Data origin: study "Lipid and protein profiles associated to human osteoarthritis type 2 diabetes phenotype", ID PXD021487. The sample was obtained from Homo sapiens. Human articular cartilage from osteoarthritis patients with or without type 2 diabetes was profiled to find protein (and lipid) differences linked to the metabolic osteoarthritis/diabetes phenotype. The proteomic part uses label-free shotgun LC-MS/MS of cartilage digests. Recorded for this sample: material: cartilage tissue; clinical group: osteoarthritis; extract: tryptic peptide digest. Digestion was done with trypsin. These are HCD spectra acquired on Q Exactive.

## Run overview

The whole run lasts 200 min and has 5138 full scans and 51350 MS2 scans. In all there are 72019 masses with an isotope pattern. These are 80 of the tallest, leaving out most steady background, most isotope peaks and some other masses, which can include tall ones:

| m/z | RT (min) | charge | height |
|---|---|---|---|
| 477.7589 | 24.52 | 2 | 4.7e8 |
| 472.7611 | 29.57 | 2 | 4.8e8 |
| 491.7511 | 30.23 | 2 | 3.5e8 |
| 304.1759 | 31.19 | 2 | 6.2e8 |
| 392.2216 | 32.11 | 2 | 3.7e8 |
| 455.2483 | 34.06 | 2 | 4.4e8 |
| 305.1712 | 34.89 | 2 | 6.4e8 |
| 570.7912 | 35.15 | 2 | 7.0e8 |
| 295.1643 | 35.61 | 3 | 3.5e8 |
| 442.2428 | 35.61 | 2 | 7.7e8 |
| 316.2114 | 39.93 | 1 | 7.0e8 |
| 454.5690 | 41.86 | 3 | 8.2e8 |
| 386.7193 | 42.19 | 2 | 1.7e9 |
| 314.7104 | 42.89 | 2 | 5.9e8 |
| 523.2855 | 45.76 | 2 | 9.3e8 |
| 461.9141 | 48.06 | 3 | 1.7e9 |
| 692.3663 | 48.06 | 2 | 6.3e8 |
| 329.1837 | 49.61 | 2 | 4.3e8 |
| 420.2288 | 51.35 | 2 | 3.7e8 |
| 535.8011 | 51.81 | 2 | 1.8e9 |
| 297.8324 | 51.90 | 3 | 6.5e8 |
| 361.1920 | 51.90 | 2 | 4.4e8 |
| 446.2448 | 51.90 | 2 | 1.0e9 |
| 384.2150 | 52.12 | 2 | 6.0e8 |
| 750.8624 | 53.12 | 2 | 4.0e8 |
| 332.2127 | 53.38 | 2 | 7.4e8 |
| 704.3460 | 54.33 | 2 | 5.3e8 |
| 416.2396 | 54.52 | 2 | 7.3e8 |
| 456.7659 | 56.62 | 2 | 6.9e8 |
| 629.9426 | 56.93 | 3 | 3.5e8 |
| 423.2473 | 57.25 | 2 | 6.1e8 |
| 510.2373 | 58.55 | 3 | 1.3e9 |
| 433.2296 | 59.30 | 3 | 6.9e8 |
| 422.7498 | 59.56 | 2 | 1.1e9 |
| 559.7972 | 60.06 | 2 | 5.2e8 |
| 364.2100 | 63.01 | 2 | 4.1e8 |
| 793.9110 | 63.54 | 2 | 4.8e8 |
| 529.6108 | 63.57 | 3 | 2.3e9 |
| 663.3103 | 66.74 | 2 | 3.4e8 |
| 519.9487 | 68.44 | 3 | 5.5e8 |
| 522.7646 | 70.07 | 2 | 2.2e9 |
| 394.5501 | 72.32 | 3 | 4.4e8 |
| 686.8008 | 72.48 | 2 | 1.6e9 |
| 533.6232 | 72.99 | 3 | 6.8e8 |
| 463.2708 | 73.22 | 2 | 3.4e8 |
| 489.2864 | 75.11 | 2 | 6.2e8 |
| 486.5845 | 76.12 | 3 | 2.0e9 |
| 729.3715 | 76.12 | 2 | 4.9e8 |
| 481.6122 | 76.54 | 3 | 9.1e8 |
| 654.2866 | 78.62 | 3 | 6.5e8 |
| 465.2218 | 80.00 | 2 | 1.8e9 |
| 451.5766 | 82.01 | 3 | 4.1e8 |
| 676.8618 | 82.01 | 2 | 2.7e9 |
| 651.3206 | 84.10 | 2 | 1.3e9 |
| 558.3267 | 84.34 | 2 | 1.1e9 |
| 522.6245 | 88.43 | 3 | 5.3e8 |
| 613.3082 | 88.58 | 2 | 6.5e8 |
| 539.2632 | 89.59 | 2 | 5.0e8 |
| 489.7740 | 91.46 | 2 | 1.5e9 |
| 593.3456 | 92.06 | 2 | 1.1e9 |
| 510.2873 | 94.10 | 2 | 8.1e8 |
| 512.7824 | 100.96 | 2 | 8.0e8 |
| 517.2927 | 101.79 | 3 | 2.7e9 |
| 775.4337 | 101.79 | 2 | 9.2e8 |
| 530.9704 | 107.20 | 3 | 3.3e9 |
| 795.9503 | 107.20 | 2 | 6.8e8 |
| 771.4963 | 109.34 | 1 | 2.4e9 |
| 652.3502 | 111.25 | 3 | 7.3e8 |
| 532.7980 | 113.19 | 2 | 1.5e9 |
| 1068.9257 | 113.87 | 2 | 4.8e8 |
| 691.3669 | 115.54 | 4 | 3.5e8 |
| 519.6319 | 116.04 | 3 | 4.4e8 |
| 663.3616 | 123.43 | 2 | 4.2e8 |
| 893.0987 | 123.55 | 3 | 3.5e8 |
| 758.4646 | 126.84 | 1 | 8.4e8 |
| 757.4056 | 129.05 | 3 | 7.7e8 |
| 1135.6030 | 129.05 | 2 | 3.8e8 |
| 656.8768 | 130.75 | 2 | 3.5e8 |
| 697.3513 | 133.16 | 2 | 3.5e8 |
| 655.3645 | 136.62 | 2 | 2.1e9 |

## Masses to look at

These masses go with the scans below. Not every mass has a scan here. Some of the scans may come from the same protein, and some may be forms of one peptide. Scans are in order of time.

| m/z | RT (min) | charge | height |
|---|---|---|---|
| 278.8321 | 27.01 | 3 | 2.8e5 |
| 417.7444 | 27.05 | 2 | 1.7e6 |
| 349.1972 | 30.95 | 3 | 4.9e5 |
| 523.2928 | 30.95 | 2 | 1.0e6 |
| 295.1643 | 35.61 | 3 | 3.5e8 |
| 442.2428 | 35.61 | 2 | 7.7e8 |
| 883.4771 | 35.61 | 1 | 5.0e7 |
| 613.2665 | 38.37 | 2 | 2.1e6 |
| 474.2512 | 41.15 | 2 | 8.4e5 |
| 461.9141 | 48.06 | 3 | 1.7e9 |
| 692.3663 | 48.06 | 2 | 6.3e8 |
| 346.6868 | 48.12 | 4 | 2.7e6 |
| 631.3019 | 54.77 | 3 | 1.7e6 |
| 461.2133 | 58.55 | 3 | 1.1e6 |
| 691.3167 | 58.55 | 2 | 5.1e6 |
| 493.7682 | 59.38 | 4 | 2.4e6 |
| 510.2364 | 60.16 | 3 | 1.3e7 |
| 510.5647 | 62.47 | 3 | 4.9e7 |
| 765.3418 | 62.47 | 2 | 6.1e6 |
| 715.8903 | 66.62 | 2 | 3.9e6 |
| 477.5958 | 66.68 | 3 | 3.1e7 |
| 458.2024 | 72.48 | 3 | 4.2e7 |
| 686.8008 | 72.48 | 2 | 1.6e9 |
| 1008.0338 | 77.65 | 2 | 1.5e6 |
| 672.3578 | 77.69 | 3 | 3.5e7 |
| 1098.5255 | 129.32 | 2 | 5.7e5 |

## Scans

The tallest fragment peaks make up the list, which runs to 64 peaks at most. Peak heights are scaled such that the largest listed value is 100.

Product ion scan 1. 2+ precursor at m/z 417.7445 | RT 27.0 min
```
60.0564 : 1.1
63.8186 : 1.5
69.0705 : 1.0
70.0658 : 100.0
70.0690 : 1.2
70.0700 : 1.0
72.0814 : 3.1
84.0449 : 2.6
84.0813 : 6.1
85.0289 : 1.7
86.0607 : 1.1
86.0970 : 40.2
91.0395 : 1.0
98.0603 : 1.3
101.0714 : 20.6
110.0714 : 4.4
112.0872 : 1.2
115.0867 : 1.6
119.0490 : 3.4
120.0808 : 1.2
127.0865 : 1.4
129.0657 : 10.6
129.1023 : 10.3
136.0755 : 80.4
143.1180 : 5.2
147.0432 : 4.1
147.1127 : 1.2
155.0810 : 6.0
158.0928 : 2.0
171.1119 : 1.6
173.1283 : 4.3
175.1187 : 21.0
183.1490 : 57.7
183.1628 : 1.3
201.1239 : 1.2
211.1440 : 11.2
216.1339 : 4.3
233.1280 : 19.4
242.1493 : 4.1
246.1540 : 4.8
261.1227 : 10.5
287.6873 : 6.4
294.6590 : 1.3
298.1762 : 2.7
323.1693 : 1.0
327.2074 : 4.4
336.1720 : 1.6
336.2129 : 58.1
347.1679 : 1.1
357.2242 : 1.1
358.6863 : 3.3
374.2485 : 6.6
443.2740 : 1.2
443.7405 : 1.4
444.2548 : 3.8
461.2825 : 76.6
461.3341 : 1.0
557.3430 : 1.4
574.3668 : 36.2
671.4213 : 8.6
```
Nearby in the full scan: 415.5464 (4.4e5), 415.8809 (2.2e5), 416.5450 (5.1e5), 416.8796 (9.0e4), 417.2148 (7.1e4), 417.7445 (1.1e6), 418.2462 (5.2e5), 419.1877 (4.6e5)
Ions assigned: 175.1187 y1+; 246.1540 y2+; 374.2485 y3+; 461.2825 y4+; 574.3668 y5+; 287.6873 y5++; 671.4213 y6+; 336.2129 y6++; 261.1227 b2+; 158.0928 y1-NH3+; 357.2242 y3-NH3+; 443.2740 y4-H2O+; 444.2548 y4-NH3+; 557.3430 y5-NH3+; 327.2074 y6-H2O++; 233.1280 a2+; 173.1283 internal-IS-CO; 183.1490 internal-PI-CO; 201.1239 internal-IS; 211.1440 internal-PI; 216.1339 internal-SK; 298.1762 internal-PIS; 70.0658 Imm-P; 84.0813 Imm-K-NH3; 86.0970 Imm-L/I; 112.0872 Imm-R-NH3; 136.0755 Imm-Y
Top hit: YPISKAR, probability 99%
From: Aggrecan core protein (ACAN, P16112)

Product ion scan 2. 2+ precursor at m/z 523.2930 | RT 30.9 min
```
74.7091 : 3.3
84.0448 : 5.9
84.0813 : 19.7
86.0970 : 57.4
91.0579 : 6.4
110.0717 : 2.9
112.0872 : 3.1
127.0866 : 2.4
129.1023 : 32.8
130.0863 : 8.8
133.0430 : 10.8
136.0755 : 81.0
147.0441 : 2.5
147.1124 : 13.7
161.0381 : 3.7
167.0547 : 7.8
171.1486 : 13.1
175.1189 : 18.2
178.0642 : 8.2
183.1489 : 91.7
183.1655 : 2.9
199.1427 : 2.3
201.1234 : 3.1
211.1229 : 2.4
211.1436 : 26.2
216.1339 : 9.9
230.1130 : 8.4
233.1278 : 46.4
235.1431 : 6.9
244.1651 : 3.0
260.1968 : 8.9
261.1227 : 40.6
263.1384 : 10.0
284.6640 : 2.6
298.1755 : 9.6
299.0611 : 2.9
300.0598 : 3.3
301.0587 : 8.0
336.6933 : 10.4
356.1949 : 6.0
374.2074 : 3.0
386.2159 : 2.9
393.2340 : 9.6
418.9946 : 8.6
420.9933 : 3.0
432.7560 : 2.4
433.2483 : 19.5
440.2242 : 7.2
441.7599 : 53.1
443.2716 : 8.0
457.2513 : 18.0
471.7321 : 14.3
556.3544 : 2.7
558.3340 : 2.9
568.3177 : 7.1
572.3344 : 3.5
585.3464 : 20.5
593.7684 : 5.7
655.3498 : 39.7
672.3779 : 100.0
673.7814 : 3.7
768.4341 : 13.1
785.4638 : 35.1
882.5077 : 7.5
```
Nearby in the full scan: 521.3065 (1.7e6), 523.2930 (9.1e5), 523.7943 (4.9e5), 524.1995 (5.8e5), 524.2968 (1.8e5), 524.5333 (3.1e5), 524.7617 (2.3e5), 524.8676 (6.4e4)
Against scan 1, the neutral mass is about 211.10 Da heavier. The peaks in common include that scan's b2+. Moved by the same mass: scan 1's y1+ to 386.2159 (y3+ here), y2+ to 457.2513 (y4+ here), y3+ to 585.3464 (y5+ here), y4+ to 672.3779 (y6+ here), y5+ to 785.4638 (y7+ here).
Ions assigned: 230.1130 y2+; 386.2159 y3+; 457.2513 y4+; 585.3464 y5+; 672.3779 y6+; 336.6933 y6++; 785.4638 y7+; 393.2340 y7++; 882.5077 y8+; 441.7599 y8++; 261.1227 b2+; 374.2074 b3+; 440.2242 y4-NH3+; 568.3177 y5-NH3+; 284.6640 y5-NH3++; 655.3498 y6-NH3+; 768.4341 y7-NH3+; 432.7560 y8-H2O++; 433.2483 y8-NH3++; 356.1949 b3-H2O+; 233.1278 a2+; 183.1489 internal-PI-CO; 201.1234 internal-IS; 211.1436 internal-PI; 216.1339 internal-SK; 298.1755 internal-PIS; 443.2716 internal-SKAR; 84.0813 Imm-K-NH3; 86.0970 Imm-L/I; 112.0872 Imm-R-NH3; 136.0755 Imm-Y
Top hit: YPISKARPN, probability 99%
From: Aggrecan core protein (ACAN, P16112)

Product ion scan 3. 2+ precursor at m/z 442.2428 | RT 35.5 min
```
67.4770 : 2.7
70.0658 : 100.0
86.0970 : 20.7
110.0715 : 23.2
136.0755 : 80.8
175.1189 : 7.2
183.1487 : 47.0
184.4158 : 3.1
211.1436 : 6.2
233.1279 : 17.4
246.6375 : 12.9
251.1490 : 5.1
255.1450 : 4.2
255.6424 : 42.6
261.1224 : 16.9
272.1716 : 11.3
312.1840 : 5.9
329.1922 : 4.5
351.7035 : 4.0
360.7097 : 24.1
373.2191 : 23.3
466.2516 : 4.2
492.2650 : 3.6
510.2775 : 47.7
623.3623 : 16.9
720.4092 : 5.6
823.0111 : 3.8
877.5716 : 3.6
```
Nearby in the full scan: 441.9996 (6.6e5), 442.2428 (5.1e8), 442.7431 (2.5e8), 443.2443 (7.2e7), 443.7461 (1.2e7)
Ions assigned: 175.1189 y1+; 272.1716 y2+; 373.2191 y3+; 510.2775 y4+; 255.6424 y4++; 623.3623 y5+; 312.1840 y5++; 720.4092 y6+; 360.7097 y6++; 261.1224 b2+; 255.1450 y2-NH3+; 492.2650 y4-H2O+; 246.6375 y4-H2O++; 351.7035 y6-H2O++; 233.1279 a2+; 183.1487 internal-PI-CO; 211.1436 internal-PI; 251.1490 internal-IH; 70.0658 Imm-P; 86.0970 Imm-L/I; 110.0715 Imm-H; 136.0755 Imm-Y
Top hit: YPIHTPR, probability 99%
From: Aggrecan core protein (ACAN, P16112)

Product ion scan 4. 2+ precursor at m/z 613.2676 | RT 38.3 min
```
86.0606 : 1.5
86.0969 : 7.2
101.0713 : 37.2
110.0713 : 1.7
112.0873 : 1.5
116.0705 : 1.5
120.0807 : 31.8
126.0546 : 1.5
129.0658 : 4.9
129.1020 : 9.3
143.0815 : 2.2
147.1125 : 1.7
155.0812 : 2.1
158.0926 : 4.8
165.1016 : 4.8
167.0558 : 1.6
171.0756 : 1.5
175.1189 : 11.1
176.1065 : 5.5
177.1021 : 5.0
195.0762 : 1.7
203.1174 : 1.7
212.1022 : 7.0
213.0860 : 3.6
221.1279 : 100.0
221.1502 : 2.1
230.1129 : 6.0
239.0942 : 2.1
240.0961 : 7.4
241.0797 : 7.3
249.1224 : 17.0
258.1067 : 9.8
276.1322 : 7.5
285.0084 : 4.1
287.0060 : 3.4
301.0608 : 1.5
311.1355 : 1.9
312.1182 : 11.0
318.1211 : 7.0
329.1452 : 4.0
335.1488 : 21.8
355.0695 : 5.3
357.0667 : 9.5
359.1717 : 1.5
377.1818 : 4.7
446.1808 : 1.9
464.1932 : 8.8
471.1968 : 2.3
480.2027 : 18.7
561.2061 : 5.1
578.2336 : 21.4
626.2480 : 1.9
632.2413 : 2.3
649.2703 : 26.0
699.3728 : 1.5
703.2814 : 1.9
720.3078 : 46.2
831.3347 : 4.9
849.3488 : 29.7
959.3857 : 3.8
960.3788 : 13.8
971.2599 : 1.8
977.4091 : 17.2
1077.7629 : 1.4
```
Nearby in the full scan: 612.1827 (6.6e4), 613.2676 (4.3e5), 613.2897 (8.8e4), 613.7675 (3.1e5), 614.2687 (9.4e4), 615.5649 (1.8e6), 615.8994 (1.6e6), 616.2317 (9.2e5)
Ions assigned: 175.1189 y1+; 335.1488 y2+; 464.1932 y3+; 578.2336 y4+; 649.2703 y5+; 720.3078 y6+; 849.3488 y7+; 977.4091 y8+; 249.1224 b2+; 377.1818 b3+; 158.0926 y1-NH3+; 318.1211 y2-NH3+; 446.1808 y3-H2O+; 561.2061 y4-NH3+; 632.2413 y5-NH3+; 703.2814 y6-NH3+; 831.3347 y7-H2O+; 960.3788 y8-NH3+; 480.2027 y8-H2O++; 359.1717 b3-H2O+; 221.1279 a2+; 143.0815 internal-AA; 230.1129 internal-QE-CO; 240.0961 internal-QE-H2O; 258.1067 internal-QE; 276.1322 internal-FQ; 311.1355 internal-QEA-H2O; 329.1452 internal-QEA; 101.0713 Imm-Q; 112.0873 Imm-R-NH3; 120.0807 Imm-F
Top hit: TFQEAANEC[Carbamidomethyl]R, probability 99%
From: Aggrecan core protein (ACAN, P16112)

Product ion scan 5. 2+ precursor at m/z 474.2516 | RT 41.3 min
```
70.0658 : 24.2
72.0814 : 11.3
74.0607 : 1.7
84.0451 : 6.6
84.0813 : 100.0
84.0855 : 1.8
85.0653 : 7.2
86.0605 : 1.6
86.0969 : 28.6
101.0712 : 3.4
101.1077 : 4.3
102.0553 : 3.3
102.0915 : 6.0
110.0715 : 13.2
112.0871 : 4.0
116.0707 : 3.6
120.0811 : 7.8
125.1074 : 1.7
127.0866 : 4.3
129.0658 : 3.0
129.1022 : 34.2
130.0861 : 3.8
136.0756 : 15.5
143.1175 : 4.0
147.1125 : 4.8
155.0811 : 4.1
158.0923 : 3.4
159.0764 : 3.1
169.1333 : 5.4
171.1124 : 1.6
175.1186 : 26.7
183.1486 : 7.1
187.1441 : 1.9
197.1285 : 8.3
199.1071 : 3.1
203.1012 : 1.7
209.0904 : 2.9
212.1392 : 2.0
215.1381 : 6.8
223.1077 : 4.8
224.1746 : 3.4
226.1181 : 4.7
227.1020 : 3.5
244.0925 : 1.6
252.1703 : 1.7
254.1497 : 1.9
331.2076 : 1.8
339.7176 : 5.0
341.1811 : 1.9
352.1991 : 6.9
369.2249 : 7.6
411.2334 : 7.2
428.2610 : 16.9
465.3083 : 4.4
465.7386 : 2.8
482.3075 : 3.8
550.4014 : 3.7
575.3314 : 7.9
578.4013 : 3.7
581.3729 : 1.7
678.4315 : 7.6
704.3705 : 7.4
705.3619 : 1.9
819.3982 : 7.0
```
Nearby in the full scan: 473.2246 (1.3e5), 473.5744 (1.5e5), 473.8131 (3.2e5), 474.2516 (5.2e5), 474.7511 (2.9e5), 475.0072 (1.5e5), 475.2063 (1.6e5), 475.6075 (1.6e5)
Ions assigned: 175.1186 y1+; 331.2076 y3+; 428.2610 y4+; 575.3314 y5+; 704.3705 y6+; 819.3982 y7+; 158.0923 y1-NH3+; 411.2334 y4-NH3+; 226.1181 b2-H2O+; 227.1020 b2-NH3+; 101.1077 a1+; 465.7386 precursor-NH3++; 254.1497 internal-PGV; 70.0658 Imm-P; 72.0814 Imm-V; 84.0451 Imm-E-H2O; 84.0813 Imm-K-NH3; 102.0553 Imm-E; 112.0871 Imm-R-NH3; 120.0811 Imm-F
Top hit: KDEFPGVR, probability 99%
From: Aggrecan core protein (ACAN, P16112)

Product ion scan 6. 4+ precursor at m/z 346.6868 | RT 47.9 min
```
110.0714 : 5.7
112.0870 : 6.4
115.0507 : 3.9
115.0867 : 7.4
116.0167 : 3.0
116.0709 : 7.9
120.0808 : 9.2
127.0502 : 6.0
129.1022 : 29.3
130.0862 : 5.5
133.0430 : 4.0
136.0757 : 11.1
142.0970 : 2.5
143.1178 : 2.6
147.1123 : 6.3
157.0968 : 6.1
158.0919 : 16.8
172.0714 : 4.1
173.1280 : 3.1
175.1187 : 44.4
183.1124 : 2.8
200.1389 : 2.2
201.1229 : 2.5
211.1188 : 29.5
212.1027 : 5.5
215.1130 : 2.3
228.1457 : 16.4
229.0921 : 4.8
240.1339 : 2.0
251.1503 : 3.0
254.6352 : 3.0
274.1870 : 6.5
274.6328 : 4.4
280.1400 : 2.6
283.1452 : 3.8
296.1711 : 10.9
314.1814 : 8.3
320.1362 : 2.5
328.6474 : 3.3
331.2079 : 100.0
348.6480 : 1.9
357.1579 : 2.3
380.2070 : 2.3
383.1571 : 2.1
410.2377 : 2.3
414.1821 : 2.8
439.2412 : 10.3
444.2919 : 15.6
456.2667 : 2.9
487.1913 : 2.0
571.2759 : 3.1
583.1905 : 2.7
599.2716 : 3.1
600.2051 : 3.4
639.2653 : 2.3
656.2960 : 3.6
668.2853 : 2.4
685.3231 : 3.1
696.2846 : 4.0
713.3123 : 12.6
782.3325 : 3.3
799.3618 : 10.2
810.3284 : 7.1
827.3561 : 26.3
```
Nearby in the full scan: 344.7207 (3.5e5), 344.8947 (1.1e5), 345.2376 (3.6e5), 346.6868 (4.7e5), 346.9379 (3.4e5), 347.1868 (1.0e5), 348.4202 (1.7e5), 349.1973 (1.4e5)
Ions assigned: 175.1187 y1+; 274.1870 y2+; 331.2079 y3+; 444.2919 y4+; 228.1457 b2+; 439.2412 b4+; 599.2716 b5+; 656.2960 b6+; 328.6474 b6++; 713.3123 b7+; 357.1579 b7++; 827.3561 b8+; 414.1821 b8++; 158.0919 y1-NH3+; 314.1814 y3-NH3+; 211.1188 b2-NH3+; 639.2653 b6-NH3+; 320.1362 b6-NH3++; 696.2846 b7-NH3+; 348.6480 b7-NH3++; 810.3284 b8-NH3+; 571.2759 a5+; 685.3231 a7+; 799.3618 a8+; 115.0507 internal-GG; 129.1022 internal-GV-CO; 157.0968 internal-GV; 172.0714 internal-GN; 212.1027 internal-PN; 229.0921 internal-GGN; 112.0870 Imm-R-NH3; 133.0430 Imm-C(cam)
Top hit: ARPNC[Carbamidomethyl]GGNLLGVR, probability 99%
From: Aggrecan core protein (ACAN, P16112)

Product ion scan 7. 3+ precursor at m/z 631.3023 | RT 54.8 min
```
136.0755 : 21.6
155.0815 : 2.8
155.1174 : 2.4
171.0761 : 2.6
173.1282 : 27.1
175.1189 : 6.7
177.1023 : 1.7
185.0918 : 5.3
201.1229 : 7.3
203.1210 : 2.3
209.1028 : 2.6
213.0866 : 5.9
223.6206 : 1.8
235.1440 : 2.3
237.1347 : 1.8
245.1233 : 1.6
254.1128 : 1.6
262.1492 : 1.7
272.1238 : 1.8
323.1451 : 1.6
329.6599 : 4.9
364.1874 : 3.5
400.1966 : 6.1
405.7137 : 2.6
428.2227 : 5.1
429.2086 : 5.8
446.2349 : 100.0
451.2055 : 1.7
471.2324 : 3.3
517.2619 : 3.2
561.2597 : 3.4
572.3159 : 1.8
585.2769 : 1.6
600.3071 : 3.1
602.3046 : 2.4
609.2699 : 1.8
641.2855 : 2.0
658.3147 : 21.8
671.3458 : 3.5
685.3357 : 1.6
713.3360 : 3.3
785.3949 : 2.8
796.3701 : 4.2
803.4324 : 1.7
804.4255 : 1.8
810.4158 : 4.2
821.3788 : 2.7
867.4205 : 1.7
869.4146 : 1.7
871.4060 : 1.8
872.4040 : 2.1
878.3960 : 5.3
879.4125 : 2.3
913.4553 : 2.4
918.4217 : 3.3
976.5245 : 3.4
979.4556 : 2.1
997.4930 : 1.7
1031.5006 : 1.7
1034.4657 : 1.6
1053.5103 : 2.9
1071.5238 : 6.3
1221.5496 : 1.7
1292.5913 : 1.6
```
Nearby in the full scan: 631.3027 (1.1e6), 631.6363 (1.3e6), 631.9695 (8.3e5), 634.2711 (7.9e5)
Ions assigned: 175.1189 y1+; 262.1492 y2+; 446.2349 y4+; 223.6206 y4++; 561.2597 y5+; 658.3147 y6+; 329.6599 y6++; 821.3788 y7+; 878.3960 y8+; 979.4556 y9+; 1221.5496 y11+; 1292.5913 y12+; 201.1229 b2+; 364.1874 b3+; 600.3071 b5+; 671.3458 b6+; 785.3949 b7+; 913.4553 b8+; 1071.5238 b10+; 245.1233 y2-NH3+; 428.2227 y4-H2O+; 429.2086 y4-NH3+; 641.2855 y6-NH3+; 1053.5103 b10-H2O+; 173.1282 a2+; 572.3159 a5+; 185.0918 internal-PS; 209.1028 internal-HA; 213.0866 internal-PD; 237.1347 internal-VH; 254.1128 internal-PSS-H2O; 272.1238 internal-PSS; 323.1451 internal-HAN; 400.1966 internal-YVH; 451.2055 internal-HANQ; 471.2324 internal-YVHA; 136.0755 Imm-Y
Top hit: TVYVHANQTGYPDPSSR, probability 99%
From: Aggrecan core protein (ACAN, P16112)

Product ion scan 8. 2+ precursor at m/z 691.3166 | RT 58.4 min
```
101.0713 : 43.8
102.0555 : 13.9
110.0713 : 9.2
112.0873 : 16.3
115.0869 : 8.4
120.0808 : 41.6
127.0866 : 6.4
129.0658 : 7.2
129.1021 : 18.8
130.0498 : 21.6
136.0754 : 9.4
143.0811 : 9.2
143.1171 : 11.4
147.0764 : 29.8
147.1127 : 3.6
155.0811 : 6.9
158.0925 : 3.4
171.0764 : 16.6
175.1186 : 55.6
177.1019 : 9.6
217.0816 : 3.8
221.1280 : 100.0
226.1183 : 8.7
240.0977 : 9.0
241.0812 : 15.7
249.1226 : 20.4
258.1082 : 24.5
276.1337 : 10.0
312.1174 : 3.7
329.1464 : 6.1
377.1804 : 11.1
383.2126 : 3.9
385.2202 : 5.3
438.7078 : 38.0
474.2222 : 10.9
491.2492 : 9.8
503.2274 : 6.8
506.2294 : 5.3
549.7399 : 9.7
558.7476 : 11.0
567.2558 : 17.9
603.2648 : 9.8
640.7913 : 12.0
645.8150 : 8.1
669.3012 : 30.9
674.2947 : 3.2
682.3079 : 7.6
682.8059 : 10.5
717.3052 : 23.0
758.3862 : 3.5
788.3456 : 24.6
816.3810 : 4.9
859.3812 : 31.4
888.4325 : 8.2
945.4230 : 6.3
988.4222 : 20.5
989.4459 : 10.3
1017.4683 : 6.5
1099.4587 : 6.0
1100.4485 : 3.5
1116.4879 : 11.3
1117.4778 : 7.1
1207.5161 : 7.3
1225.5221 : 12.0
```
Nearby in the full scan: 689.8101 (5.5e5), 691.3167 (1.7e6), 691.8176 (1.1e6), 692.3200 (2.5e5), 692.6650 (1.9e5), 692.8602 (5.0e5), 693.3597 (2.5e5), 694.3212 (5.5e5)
Against scan 4, this peptide measures about 156.10 Da heavier. Shared peaks include scan 4's b2+, b3+ and y1+. Shifted by that mass: scan 4's y2+ to 491.2492 (y3+ here).
Ions assigned: 175.1186 y1+; 491.2492 y3+; 438.7078 y7++; 503.2274 y8++; 567.2558 y9++; 640.7913 y10++; 249.1226 b2+; 377.1804 b3+; 1207.5161 b10+; 158.0925 y1-NH3+; 474.2222 y3-NH3+; 603.2648 y4-NH3+; 717.3052 y5-NH3+; 788.3456 y6-NH3+; 859.3812 y7-NH3+; 988.4222 y8-NH3+; 1116.4879 y9-NH3+; 558.7476 y9-NH3++; 221.1280 a2+; 682.3079 precursor-H2O++; 682.8059 precursor-NH3++; 115.0869 internal-AA-CO; 143.0811 internal-AA; 240.0977 internal-QE-H2O; 258.1082 internal-QE; 276.1337 internal-FQ; 329.1464 internal-QEA; 101.0713 Imm-Q; 102.0555 Imm-E; 112.0873 Imm-R-NH3; 120.0808 Imm-F
Top hit: TFQEAANEC[Carbamidomethyl]RR, probability 99%
From: Aggrecan core protein (ACAN, P16112)

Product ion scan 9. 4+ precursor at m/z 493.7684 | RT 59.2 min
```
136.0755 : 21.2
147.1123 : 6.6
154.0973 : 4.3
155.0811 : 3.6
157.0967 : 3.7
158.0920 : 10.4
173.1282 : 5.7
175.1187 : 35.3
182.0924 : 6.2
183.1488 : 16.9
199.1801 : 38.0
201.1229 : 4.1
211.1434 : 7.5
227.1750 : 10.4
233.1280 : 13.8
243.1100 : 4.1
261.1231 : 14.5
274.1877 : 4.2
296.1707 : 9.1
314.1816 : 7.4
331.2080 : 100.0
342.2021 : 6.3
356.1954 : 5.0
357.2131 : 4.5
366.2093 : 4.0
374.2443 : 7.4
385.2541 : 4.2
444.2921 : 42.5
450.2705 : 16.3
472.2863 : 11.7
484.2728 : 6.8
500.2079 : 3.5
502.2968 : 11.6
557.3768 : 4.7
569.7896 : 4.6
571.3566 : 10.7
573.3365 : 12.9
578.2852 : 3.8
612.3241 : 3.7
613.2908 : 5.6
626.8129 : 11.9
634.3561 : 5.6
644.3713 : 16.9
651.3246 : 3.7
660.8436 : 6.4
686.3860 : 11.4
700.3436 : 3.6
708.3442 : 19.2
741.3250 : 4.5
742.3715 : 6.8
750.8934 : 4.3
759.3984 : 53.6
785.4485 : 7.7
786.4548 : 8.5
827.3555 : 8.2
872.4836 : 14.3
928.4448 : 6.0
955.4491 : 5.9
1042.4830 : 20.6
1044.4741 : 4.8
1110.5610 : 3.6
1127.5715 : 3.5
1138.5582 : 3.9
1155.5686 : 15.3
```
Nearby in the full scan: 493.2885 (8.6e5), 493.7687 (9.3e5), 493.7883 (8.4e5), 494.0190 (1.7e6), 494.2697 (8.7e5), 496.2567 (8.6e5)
Compared with scan 6, the neutral mass is about 588.33 Da heavier. Shared peaks include scan 6's y1+, y2+, y3+ and y4+. Moved by the same mass, divided by the ion's charge: scan 6's b7++ to 651.3246 (b12++ here), b8++ to 708.3442 (b13++ here).
Ions assigned: 175.1187 y1+; 274.1877 y2+; 331.2080 y3+; 444.2921 y4+; 557.3768 y5+; 261.1231 b2+; 651.3246 b12++; 708.3442 b13++; 158.0920 y1-NH3+; 314.1816 y3-NH3+; 243.1100 b2-H2O+; 356.1954 b3-H2O+; 233.1280 a2+; 136.0755 Imm-Y
Top hit: YPISKARPNC[Carbamidomethyl]GGNLLGVR, probability 90%
From: Aggrecan core protein (ACAN, P16112)

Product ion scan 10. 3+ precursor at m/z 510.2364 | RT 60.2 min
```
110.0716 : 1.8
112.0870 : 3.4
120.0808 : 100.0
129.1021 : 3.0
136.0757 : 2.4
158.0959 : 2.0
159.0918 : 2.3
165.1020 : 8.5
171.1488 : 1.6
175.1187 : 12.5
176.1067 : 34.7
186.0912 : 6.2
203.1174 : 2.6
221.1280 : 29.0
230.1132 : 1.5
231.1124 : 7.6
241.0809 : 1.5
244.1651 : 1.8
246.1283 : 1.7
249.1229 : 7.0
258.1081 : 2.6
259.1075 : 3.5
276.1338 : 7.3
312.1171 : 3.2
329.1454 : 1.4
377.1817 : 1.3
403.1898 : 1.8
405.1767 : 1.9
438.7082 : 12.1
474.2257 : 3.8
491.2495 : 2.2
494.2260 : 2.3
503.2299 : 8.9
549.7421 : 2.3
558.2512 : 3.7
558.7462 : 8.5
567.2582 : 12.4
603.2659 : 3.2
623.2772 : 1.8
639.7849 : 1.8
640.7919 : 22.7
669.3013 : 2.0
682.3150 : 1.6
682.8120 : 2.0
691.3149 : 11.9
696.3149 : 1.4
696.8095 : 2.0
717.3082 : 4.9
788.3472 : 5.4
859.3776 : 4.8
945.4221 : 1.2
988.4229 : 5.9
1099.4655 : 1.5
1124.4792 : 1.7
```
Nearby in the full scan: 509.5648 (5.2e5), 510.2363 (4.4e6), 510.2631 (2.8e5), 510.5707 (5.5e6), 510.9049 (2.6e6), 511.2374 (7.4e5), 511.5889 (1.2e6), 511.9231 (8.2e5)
Against scan 8, the neutral mass is about 147.07 Da heavier. The peaks in common include scan 8's y1+, y3+, y7++, y8++, y9++ and y10++.
Ions assigned: 175.1187 y1+; 491.2495 y3+; 246.1283 y3++; 403.1898 y6++; 438.7082 y7++; 503.2299 y8++; 567.2582 y9++; 640.7919 y10++; 691.3149 y11++; 249.1229 b2+; 474.2257 y3-NH3+; 603.2659 y4-NH3+; 717.3082 y5-NH3+; 788.3472 y6-NH3+; 859.3776 y7-NH3+; 988.4229 y8-NH3+; 494.2260 y8-H2O++; 558.2512 y9-H2O++; 558.7462 y9-NH3++; 682.3150 y11-H2O++; 231.1124 b2-H2O+; 221.1280 a2+; 230.1132 internal-QE-CO; 258.1081 internal-QE; 276.1338 internal-FQ; 329.1454 internal-QEA; 377.1817 internal-TFQ; 405.1767 internal-FQE; 112.0870 Imm-R-NH3; 120.0808 Imm-F; 682.8120 y11-H2O++ 13C
Top hit: FTFQEAANEC[Carbamidomethyl]RR, probability 99%
From: Aggrecan core protein (ACAN, P16112)

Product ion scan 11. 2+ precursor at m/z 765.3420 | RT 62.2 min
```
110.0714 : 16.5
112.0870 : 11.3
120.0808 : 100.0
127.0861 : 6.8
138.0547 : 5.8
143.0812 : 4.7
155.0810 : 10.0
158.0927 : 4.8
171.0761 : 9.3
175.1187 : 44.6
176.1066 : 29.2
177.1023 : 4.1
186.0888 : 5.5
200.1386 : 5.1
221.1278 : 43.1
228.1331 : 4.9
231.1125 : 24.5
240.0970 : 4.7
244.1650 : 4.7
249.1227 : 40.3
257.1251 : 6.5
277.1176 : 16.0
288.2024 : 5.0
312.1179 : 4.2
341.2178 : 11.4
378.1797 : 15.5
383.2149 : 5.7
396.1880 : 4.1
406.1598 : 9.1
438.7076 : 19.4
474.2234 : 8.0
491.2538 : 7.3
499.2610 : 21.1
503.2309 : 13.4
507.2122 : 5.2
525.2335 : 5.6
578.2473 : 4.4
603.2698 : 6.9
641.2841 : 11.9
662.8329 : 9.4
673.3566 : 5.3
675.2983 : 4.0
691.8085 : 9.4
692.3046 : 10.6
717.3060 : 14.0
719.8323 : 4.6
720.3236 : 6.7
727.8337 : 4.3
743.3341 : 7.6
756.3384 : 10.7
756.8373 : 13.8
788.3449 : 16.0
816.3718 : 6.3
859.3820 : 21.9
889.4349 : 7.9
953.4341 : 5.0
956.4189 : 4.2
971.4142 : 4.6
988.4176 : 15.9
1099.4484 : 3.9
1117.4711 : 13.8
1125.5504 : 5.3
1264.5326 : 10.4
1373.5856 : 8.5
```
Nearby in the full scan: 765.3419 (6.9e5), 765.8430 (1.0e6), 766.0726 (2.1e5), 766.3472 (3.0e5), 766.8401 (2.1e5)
Against scan 10, the neutral mass is about 0.98 Da heavier. Recurring here: scan 10's b2+, y1+, y3+, y7++ and y8++. Moved by the same mass, divided by the ion's charge: that scan's y10++ to 641.2841, y11++ to 691.8085.
Ions assigned: 175.1187 y1+; 491.2538 y3+; 438.7076 y7++; 503.2309 y8++; 641.2841 y10++; 691.8085 y11++; 249.1227 b2+; 396.1880 b3+; 525.2335 b4+; 158.0927 y1-NH3+; 474.2234 y3-NH3+; 603.2698 y4-NH3+; 717.3060 y5-NH3+; 788.3449 y6-NH3+; 859.3820 y7-NH3+; 988.4176 y8-NH3+; 1117.4711 y9-NH3+; 1264.5326 y10-NH3+; 231.1125 b2-H2O+; 378.1797 b3-H2O+; 221.1278 a2+; 756.3384 precursor-H2O++; 143.0812 internal-AA; 186.0888 internal-AN; 257.1251 internal-AAN; 277.1176 internal-FQ[Deamidated]; 406.1598 internal-FQ[Deamidated]E; 112.0870 Imm-R-NH3; 120.0808 Imm-F; 692.3046 y11++ 13C; 756.8373 precursor-H2O++ 13C
Top hit: FTFQ[Deamidated]EAANEC[Carbamidomethyl]RR, probability 99%
From: Aggrecan core protein (ACAN, P16112)

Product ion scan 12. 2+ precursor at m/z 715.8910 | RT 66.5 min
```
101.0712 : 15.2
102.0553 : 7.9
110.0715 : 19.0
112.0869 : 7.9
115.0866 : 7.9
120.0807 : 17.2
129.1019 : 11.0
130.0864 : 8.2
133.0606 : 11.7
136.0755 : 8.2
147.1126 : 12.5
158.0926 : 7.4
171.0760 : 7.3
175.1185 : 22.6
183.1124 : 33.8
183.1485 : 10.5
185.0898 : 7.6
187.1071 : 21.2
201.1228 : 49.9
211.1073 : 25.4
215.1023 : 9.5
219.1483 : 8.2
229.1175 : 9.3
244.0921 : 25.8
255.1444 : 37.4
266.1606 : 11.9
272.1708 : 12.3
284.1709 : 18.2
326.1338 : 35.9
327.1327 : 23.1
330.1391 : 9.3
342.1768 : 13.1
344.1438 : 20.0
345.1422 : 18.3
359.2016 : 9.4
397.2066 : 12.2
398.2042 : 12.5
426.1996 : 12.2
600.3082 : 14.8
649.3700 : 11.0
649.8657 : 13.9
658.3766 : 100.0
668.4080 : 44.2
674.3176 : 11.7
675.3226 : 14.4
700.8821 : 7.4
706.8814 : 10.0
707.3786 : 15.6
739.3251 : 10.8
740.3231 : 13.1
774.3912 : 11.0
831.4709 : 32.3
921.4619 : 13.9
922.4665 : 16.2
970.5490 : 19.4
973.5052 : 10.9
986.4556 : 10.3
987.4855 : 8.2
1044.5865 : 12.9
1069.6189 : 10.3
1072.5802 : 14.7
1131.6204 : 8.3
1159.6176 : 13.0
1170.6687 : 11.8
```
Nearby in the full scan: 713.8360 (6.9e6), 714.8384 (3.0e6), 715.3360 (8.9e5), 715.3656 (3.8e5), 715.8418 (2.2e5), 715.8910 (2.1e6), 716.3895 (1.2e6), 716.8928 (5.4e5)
Ions assigned: 175.1185 y1+; 272.1708 y2+; 359.2016 y3+; 668.4080 y6+; 831.4709 y7+; 658.3766 y11++; 244.0921 b2+; 345.1422 b3+; 600.3082 b5+; 973.5052 b8+; 1072.5802 b9+; 1159.6176 b10+; 158.0926 y1-NH3+; 255.1444 y2-NH3+; 342.1768 y3-NH3+; 970.5490 y8-NH3+; 1069.6189 y9-NH3+; 1170.6687 y10-NH3+; 649.3700 y11-H2O++; 649.8657 y11-NH3++; 327.1327 b3-H2O+; 426.1996 b4-H2O+; 1044.5865 a9+; 1131.6204 a10+; 706.8814 precursor-H2O++; 707.3786 precursor-NH3++; 183.1124 internal-TV-H2O; 185.0898 internal-SP; 187.1071 internal-VS; 201.1228 internal-TV; 101.0712 Imm-Q; 112.0869 Imm-R-NH3; 136.0755 Imm-Y
Top hit: DQTVRYPIVSPR, probability 99%
From: Aggrecan core protein (ACAN, P16112)

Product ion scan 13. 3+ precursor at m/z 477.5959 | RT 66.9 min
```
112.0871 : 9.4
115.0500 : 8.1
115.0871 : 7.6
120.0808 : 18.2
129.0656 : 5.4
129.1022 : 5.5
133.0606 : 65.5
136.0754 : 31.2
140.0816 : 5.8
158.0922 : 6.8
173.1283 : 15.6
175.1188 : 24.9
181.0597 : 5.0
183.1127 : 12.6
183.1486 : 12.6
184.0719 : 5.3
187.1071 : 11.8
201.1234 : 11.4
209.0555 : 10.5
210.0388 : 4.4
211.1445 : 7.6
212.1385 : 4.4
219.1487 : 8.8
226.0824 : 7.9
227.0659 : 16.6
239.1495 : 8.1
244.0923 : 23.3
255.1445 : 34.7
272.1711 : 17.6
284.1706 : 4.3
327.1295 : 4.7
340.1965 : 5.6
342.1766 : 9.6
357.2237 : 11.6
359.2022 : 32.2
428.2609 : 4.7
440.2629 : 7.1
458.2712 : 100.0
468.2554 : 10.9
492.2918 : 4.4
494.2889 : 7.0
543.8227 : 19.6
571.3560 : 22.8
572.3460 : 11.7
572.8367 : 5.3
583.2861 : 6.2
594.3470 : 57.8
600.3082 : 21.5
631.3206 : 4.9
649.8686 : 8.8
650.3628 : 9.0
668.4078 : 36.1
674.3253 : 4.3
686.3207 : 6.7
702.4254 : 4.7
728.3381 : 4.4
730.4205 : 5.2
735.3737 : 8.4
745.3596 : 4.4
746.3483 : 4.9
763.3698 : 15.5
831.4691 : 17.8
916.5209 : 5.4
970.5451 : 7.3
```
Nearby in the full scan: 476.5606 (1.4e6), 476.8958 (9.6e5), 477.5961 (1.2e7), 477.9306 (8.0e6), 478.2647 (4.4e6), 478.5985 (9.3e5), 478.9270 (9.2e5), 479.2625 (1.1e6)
Same neutral mass as scan 12, in a different charge state and at about the same time. Shared peaks include scan 12's b2+, b5+, y1+, y2+, y3+, y6+ and y7+.
Ions assigned: 175.1188 y1+; 272.1711 y2+; 359.2022 y3+; 458.2712 y4+; 571.3560 y5+; 668.4078 y6+; 831.4691 y7+; 494.2889 y8++; 543.8227 y9++; 594.3470 y10++; 244.0923 b2+; 600.3082 b5+; 763.3698 b6+; 158.0922 y1-NH3+; 255.1445 y2-NH3+; 342.1766 y3-NH3+; 440.2629 y4-H2O+; 970.5451 y8-NH3+; 649.8686 y11-NH3++; 226.0824 b2-H2O+; 227.0659 b2-NH3+; 327.1295 b3-H2O+; 583.2861 b5-NH3+; 745.3596 b6-H2O+; 746.3483 b6-NH3+; 735.3737 a6+; 173.1283 internal-TV-CO; 183.1127 internal-TV-H2O; 183.1486 internal-PI-CO; 187.1071 internal-VS; 201.1234 internal-TV; 211.1445 internal-PI; 357.2237 internal-TVR; 112.0871 Imm-R-NH3; 136.0754 Imm-Y
Top hit: DQTVRYPIVSPR, probability 99%
From: Aggrecan core protein (ACAN, P16112)

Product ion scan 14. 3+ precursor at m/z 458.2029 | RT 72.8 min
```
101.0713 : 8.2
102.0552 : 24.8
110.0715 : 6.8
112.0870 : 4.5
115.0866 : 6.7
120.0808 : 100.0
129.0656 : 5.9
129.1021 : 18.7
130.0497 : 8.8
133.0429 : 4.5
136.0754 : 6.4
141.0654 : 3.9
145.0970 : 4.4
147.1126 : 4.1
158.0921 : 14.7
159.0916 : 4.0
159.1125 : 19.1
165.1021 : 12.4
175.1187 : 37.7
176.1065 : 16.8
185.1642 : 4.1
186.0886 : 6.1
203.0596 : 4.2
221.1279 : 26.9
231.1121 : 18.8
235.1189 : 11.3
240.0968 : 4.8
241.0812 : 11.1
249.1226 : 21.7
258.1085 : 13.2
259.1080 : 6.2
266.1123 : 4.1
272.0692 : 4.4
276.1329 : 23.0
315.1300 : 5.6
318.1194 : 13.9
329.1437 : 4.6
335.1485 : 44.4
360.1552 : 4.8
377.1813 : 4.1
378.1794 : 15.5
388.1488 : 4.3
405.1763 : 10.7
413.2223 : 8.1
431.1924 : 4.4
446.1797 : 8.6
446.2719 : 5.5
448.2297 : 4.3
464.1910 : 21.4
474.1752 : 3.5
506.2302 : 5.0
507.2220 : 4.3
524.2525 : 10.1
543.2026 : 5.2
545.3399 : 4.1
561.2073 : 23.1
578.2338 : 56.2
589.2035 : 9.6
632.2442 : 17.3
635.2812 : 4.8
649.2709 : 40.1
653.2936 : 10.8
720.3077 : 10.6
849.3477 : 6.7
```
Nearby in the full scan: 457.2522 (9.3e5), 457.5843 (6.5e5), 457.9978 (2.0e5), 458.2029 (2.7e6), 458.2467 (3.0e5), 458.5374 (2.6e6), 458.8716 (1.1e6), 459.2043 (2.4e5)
Relative to scan 4, the neutral mass is about 147.07 Da heavier. The peaks in common include that scan's y1+, y2+, y3+, y4+, y5+, y6+ and y7+. Shifted by that mass: scan 4's b3+ to 524.2525 (b4+ here).
Ions assigned: 175.1187 y1+; 335.1485 y2+; 464.1910 y3+; 578.2338 y4+; 649.2709 y5+; 720.3077 y6+; 849.3477 y7+; 249.1226 b2+; 524.2525 b4+; 653.2936 b5+; 158.0921 y1-NH3+; 318.1194 y2-NH3+; 446.1797 y3-H2O+; 561.2073 y4-NH3+; 632.2442 y5-NH3+; 231.1121 b2-H2O+; 378.1794 b3-H2O+; 507.2220 b4-NH3+; 635.2812 b5-H2O+; 221.1279 a2+; 186.0886 internal-AN; 240.0968 internal-QE-H2O; 258.1085 internal-QE; 276.1329 internal-FQ; 315.1300 internal-ANE; 329.1437 internal-QEA; 377.1813 internal-TFQ; 405.1763 internal-FQE; 101.0713 Imm-Q; 102.0552 Imm-E; 112.0870 Imm-R-NH3; 120.0808 Imm-F; 133.0429 Imm-C(cam)
Top hit: FTFQEAANEC[Carbamidomethyl]R, probability 99%
From: Aggrecan core protein (ACAN, P16112)

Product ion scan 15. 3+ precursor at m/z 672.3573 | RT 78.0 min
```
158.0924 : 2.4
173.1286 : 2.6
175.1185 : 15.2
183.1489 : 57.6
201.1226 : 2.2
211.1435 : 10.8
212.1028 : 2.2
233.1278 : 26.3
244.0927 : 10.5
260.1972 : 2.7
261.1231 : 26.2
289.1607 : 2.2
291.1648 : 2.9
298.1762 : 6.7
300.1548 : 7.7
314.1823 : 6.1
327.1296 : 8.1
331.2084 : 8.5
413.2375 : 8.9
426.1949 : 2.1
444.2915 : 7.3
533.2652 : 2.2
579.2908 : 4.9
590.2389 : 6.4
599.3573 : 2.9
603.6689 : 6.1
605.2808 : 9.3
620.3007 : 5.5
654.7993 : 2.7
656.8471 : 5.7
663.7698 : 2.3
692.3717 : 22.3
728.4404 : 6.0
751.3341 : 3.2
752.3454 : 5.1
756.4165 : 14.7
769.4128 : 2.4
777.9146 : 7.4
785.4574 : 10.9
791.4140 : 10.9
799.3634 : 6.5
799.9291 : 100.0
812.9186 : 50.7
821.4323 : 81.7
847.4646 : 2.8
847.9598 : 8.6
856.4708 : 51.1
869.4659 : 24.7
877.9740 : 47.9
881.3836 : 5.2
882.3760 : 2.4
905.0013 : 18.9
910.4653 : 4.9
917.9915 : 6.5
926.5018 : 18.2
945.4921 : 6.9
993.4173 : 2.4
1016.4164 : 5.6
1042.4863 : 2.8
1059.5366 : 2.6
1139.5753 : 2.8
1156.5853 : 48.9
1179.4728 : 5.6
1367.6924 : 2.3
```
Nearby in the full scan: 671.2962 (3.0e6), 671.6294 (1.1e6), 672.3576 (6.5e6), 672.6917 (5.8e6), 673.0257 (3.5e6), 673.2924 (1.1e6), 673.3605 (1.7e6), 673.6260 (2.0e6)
Relative to scan 9, this peptide measures about 43.01 Da heavier. Shared peaks include that scan's b2+, y1+, y3+ and y4+.
Ions assigned: 175.1185 y1+; 331.2084 y3+; 444.2915 y4+; 728.4404 y7+; 785.4574 y8+; 945.4921 y9+; 1059.5366 y10+; 1156.5853 y11+; 656.8471 y12++; 692.3717 y13++; 777.9146 y14++; 821.4323 y15++; 877.9740 y16++; 926.5018 y17++; 261.1231 b2+; 158.0924 y1-NH3+; 314.1823 y3-NH3+; 812.9186 y15-NH3++; 869.4659 y16-NH3++; 917.9915 y17-NH3++; 233.1278 a2+; 173.1286 internal-IS-CO; 183.1489 internal-PI-CO; 201.1226 internal-IS; 211.1435 internal-PI; 212.1028 internal-PN; 298.1762 internal-PIS
Top hit: YPISK[Carbamyl]ARPNC[Carbamidomethyl]GGNLLGVR, probability 90%
From: Aggrecan core protein (ACAN, P16112)

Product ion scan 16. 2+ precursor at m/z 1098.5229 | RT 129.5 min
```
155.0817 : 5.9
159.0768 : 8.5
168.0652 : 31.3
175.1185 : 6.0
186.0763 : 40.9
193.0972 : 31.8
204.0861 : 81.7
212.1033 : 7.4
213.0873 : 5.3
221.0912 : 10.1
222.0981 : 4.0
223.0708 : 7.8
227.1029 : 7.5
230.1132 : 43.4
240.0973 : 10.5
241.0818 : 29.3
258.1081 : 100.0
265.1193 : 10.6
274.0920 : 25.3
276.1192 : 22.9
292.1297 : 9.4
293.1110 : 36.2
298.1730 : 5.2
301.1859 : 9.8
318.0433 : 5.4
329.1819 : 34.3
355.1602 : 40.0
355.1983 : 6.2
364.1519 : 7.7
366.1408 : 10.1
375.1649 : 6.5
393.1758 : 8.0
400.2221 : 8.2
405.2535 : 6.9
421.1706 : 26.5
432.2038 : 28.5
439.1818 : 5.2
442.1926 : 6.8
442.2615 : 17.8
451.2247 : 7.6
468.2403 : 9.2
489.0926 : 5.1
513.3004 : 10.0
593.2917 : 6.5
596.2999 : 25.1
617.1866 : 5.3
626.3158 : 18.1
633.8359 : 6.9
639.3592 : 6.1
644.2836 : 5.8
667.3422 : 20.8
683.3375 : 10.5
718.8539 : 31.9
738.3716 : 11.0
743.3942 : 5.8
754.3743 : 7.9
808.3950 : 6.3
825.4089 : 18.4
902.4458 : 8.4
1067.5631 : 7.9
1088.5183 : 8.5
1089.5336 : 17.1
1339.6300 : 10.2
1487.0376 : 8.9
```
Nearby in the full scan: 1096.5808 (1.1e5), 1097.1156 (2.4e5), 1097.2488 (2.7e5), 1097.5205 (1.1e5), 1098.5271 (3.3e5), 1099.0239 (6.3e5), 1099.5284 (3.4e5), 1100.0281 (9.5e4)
Ions assigned: 276.1192 y2+; 439.1818 y3+; 159.0768 b2+; 230.1132 b3+; 329.1819 b4+; 442.2615 b5+; 513.3004 b6+; 1067.5631 b11+; 258.1081 y2-H2O+; 421.1706 y3-H2O+; 212.1033 b3-H2O+; 301.1859 a4+; 1089.5336 precursor-H2O++; 292.1297 internal-AGY; 355.1602 internal-PEQ; 364.1519 internal-AYE; 442.1926 internal-SPEQ; 596.2999 internal-PEQLQ; 667.3422 internal-PEQLQA
Top hit: TGAVIASPEQLQAAYEAGYEQ, probability 90%
From: Aggrecan core protein (ACAN, P16112)

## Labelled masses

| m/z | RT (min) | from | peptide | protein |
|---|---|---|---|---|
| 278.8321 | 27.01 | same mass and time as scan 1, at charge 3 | YPISKAR | ACAN |
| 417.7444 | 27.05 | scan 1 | YPISKAR | ACAN |
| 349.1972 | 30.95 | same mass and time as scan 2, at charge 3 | YPISKARPN | ACAN |
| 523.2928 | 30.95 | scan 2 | YPISKARPN | ACAN |
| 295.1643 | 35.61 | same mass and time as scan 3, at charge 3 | YPIHTPR | ACAN |
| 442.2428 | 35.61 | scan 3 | YPIHTPR | ACAN |
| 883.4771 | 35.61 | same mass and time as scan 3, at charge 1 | YPIHTPR | ACAN |
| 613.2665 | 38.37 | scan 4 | TFQEAANEC[Carbamidomethyl]R | ACAN |
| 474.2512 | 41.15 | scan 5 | KDEFPGVR | ACAN |
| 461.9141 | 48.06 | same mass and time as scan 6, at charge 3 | ARPNC[Carbamidomethyl]GGNLLGVR | ACAN |
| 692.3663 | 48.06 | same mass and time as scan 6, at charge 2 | ARPNC[Carbamidomethyl]GGNLLGVR | ACAN |
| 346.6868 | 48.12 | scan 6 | ARPNC[Carbamidomethyl]GGNLLGVR | ACAN |
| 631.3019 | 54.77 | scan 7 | TVYVHANQTGYPDPSSR | ACAN |
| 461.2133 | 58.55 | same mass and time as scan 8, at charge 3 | TFQEAANEC[Carbamidomethyl]RR | ACAN |
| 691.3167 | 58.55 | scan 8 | TFQEAANEC[Carbamidomethyl]RR | ACAN |
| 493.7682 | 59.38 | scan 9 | YPISKARPNC[Carbamidomethyl]GGNLLGVR | ACAN |
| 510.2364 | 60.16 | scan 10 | FTFQEAANEC[Carbamidomethyl]RR | ACAN |
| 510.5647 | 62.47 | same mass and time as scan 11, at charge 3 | FTFQ[Deamidated]EAANEC[Carbamidomethyl]RR | ACAN |
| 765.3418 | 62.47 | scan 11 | FTFQ[Deamidated]EAANEC[Carbamidomethyl]RR | ACAN |
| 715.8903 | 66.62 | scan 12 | DQTVRYPIVSPR | ACAN |
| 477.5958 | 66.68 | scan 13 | DQTVRYPIVSPR | ACAN |
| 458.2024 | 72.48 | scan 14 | FTFQEAANEC[Carbamidomethyl]R | ACAN |
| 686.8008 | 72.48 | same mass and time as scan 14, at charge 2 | FTFQEAANEC[Carbamidomethyl]R | ACAN |
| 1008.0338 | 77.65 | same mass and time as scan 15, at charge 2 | YPISK[Carbamyl]ARPNC[Carbamidomethyl]GGNLLGVR | ACAN |
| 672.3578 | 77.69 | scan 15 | YPISK[Carbamyl]ARPNC[Carbamidomethyl]GGNLLGVR | ACAN |
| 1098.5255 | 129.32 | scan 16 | TGAVIASPEQLQAAYEAGYEQ | ACAN |

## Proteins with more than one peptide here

- Scans 1, 2, 3, 4, 5, 6, 7, 8, 9, 10, 11, 12, 13, 14, 15 and 16: 13 peptides of Aggrecan core protein (ACAN, P16112). These scans cover residues 211-217, 224-231, 264-275, 309-343, 503-523 and 531-542 of its 2530 residues.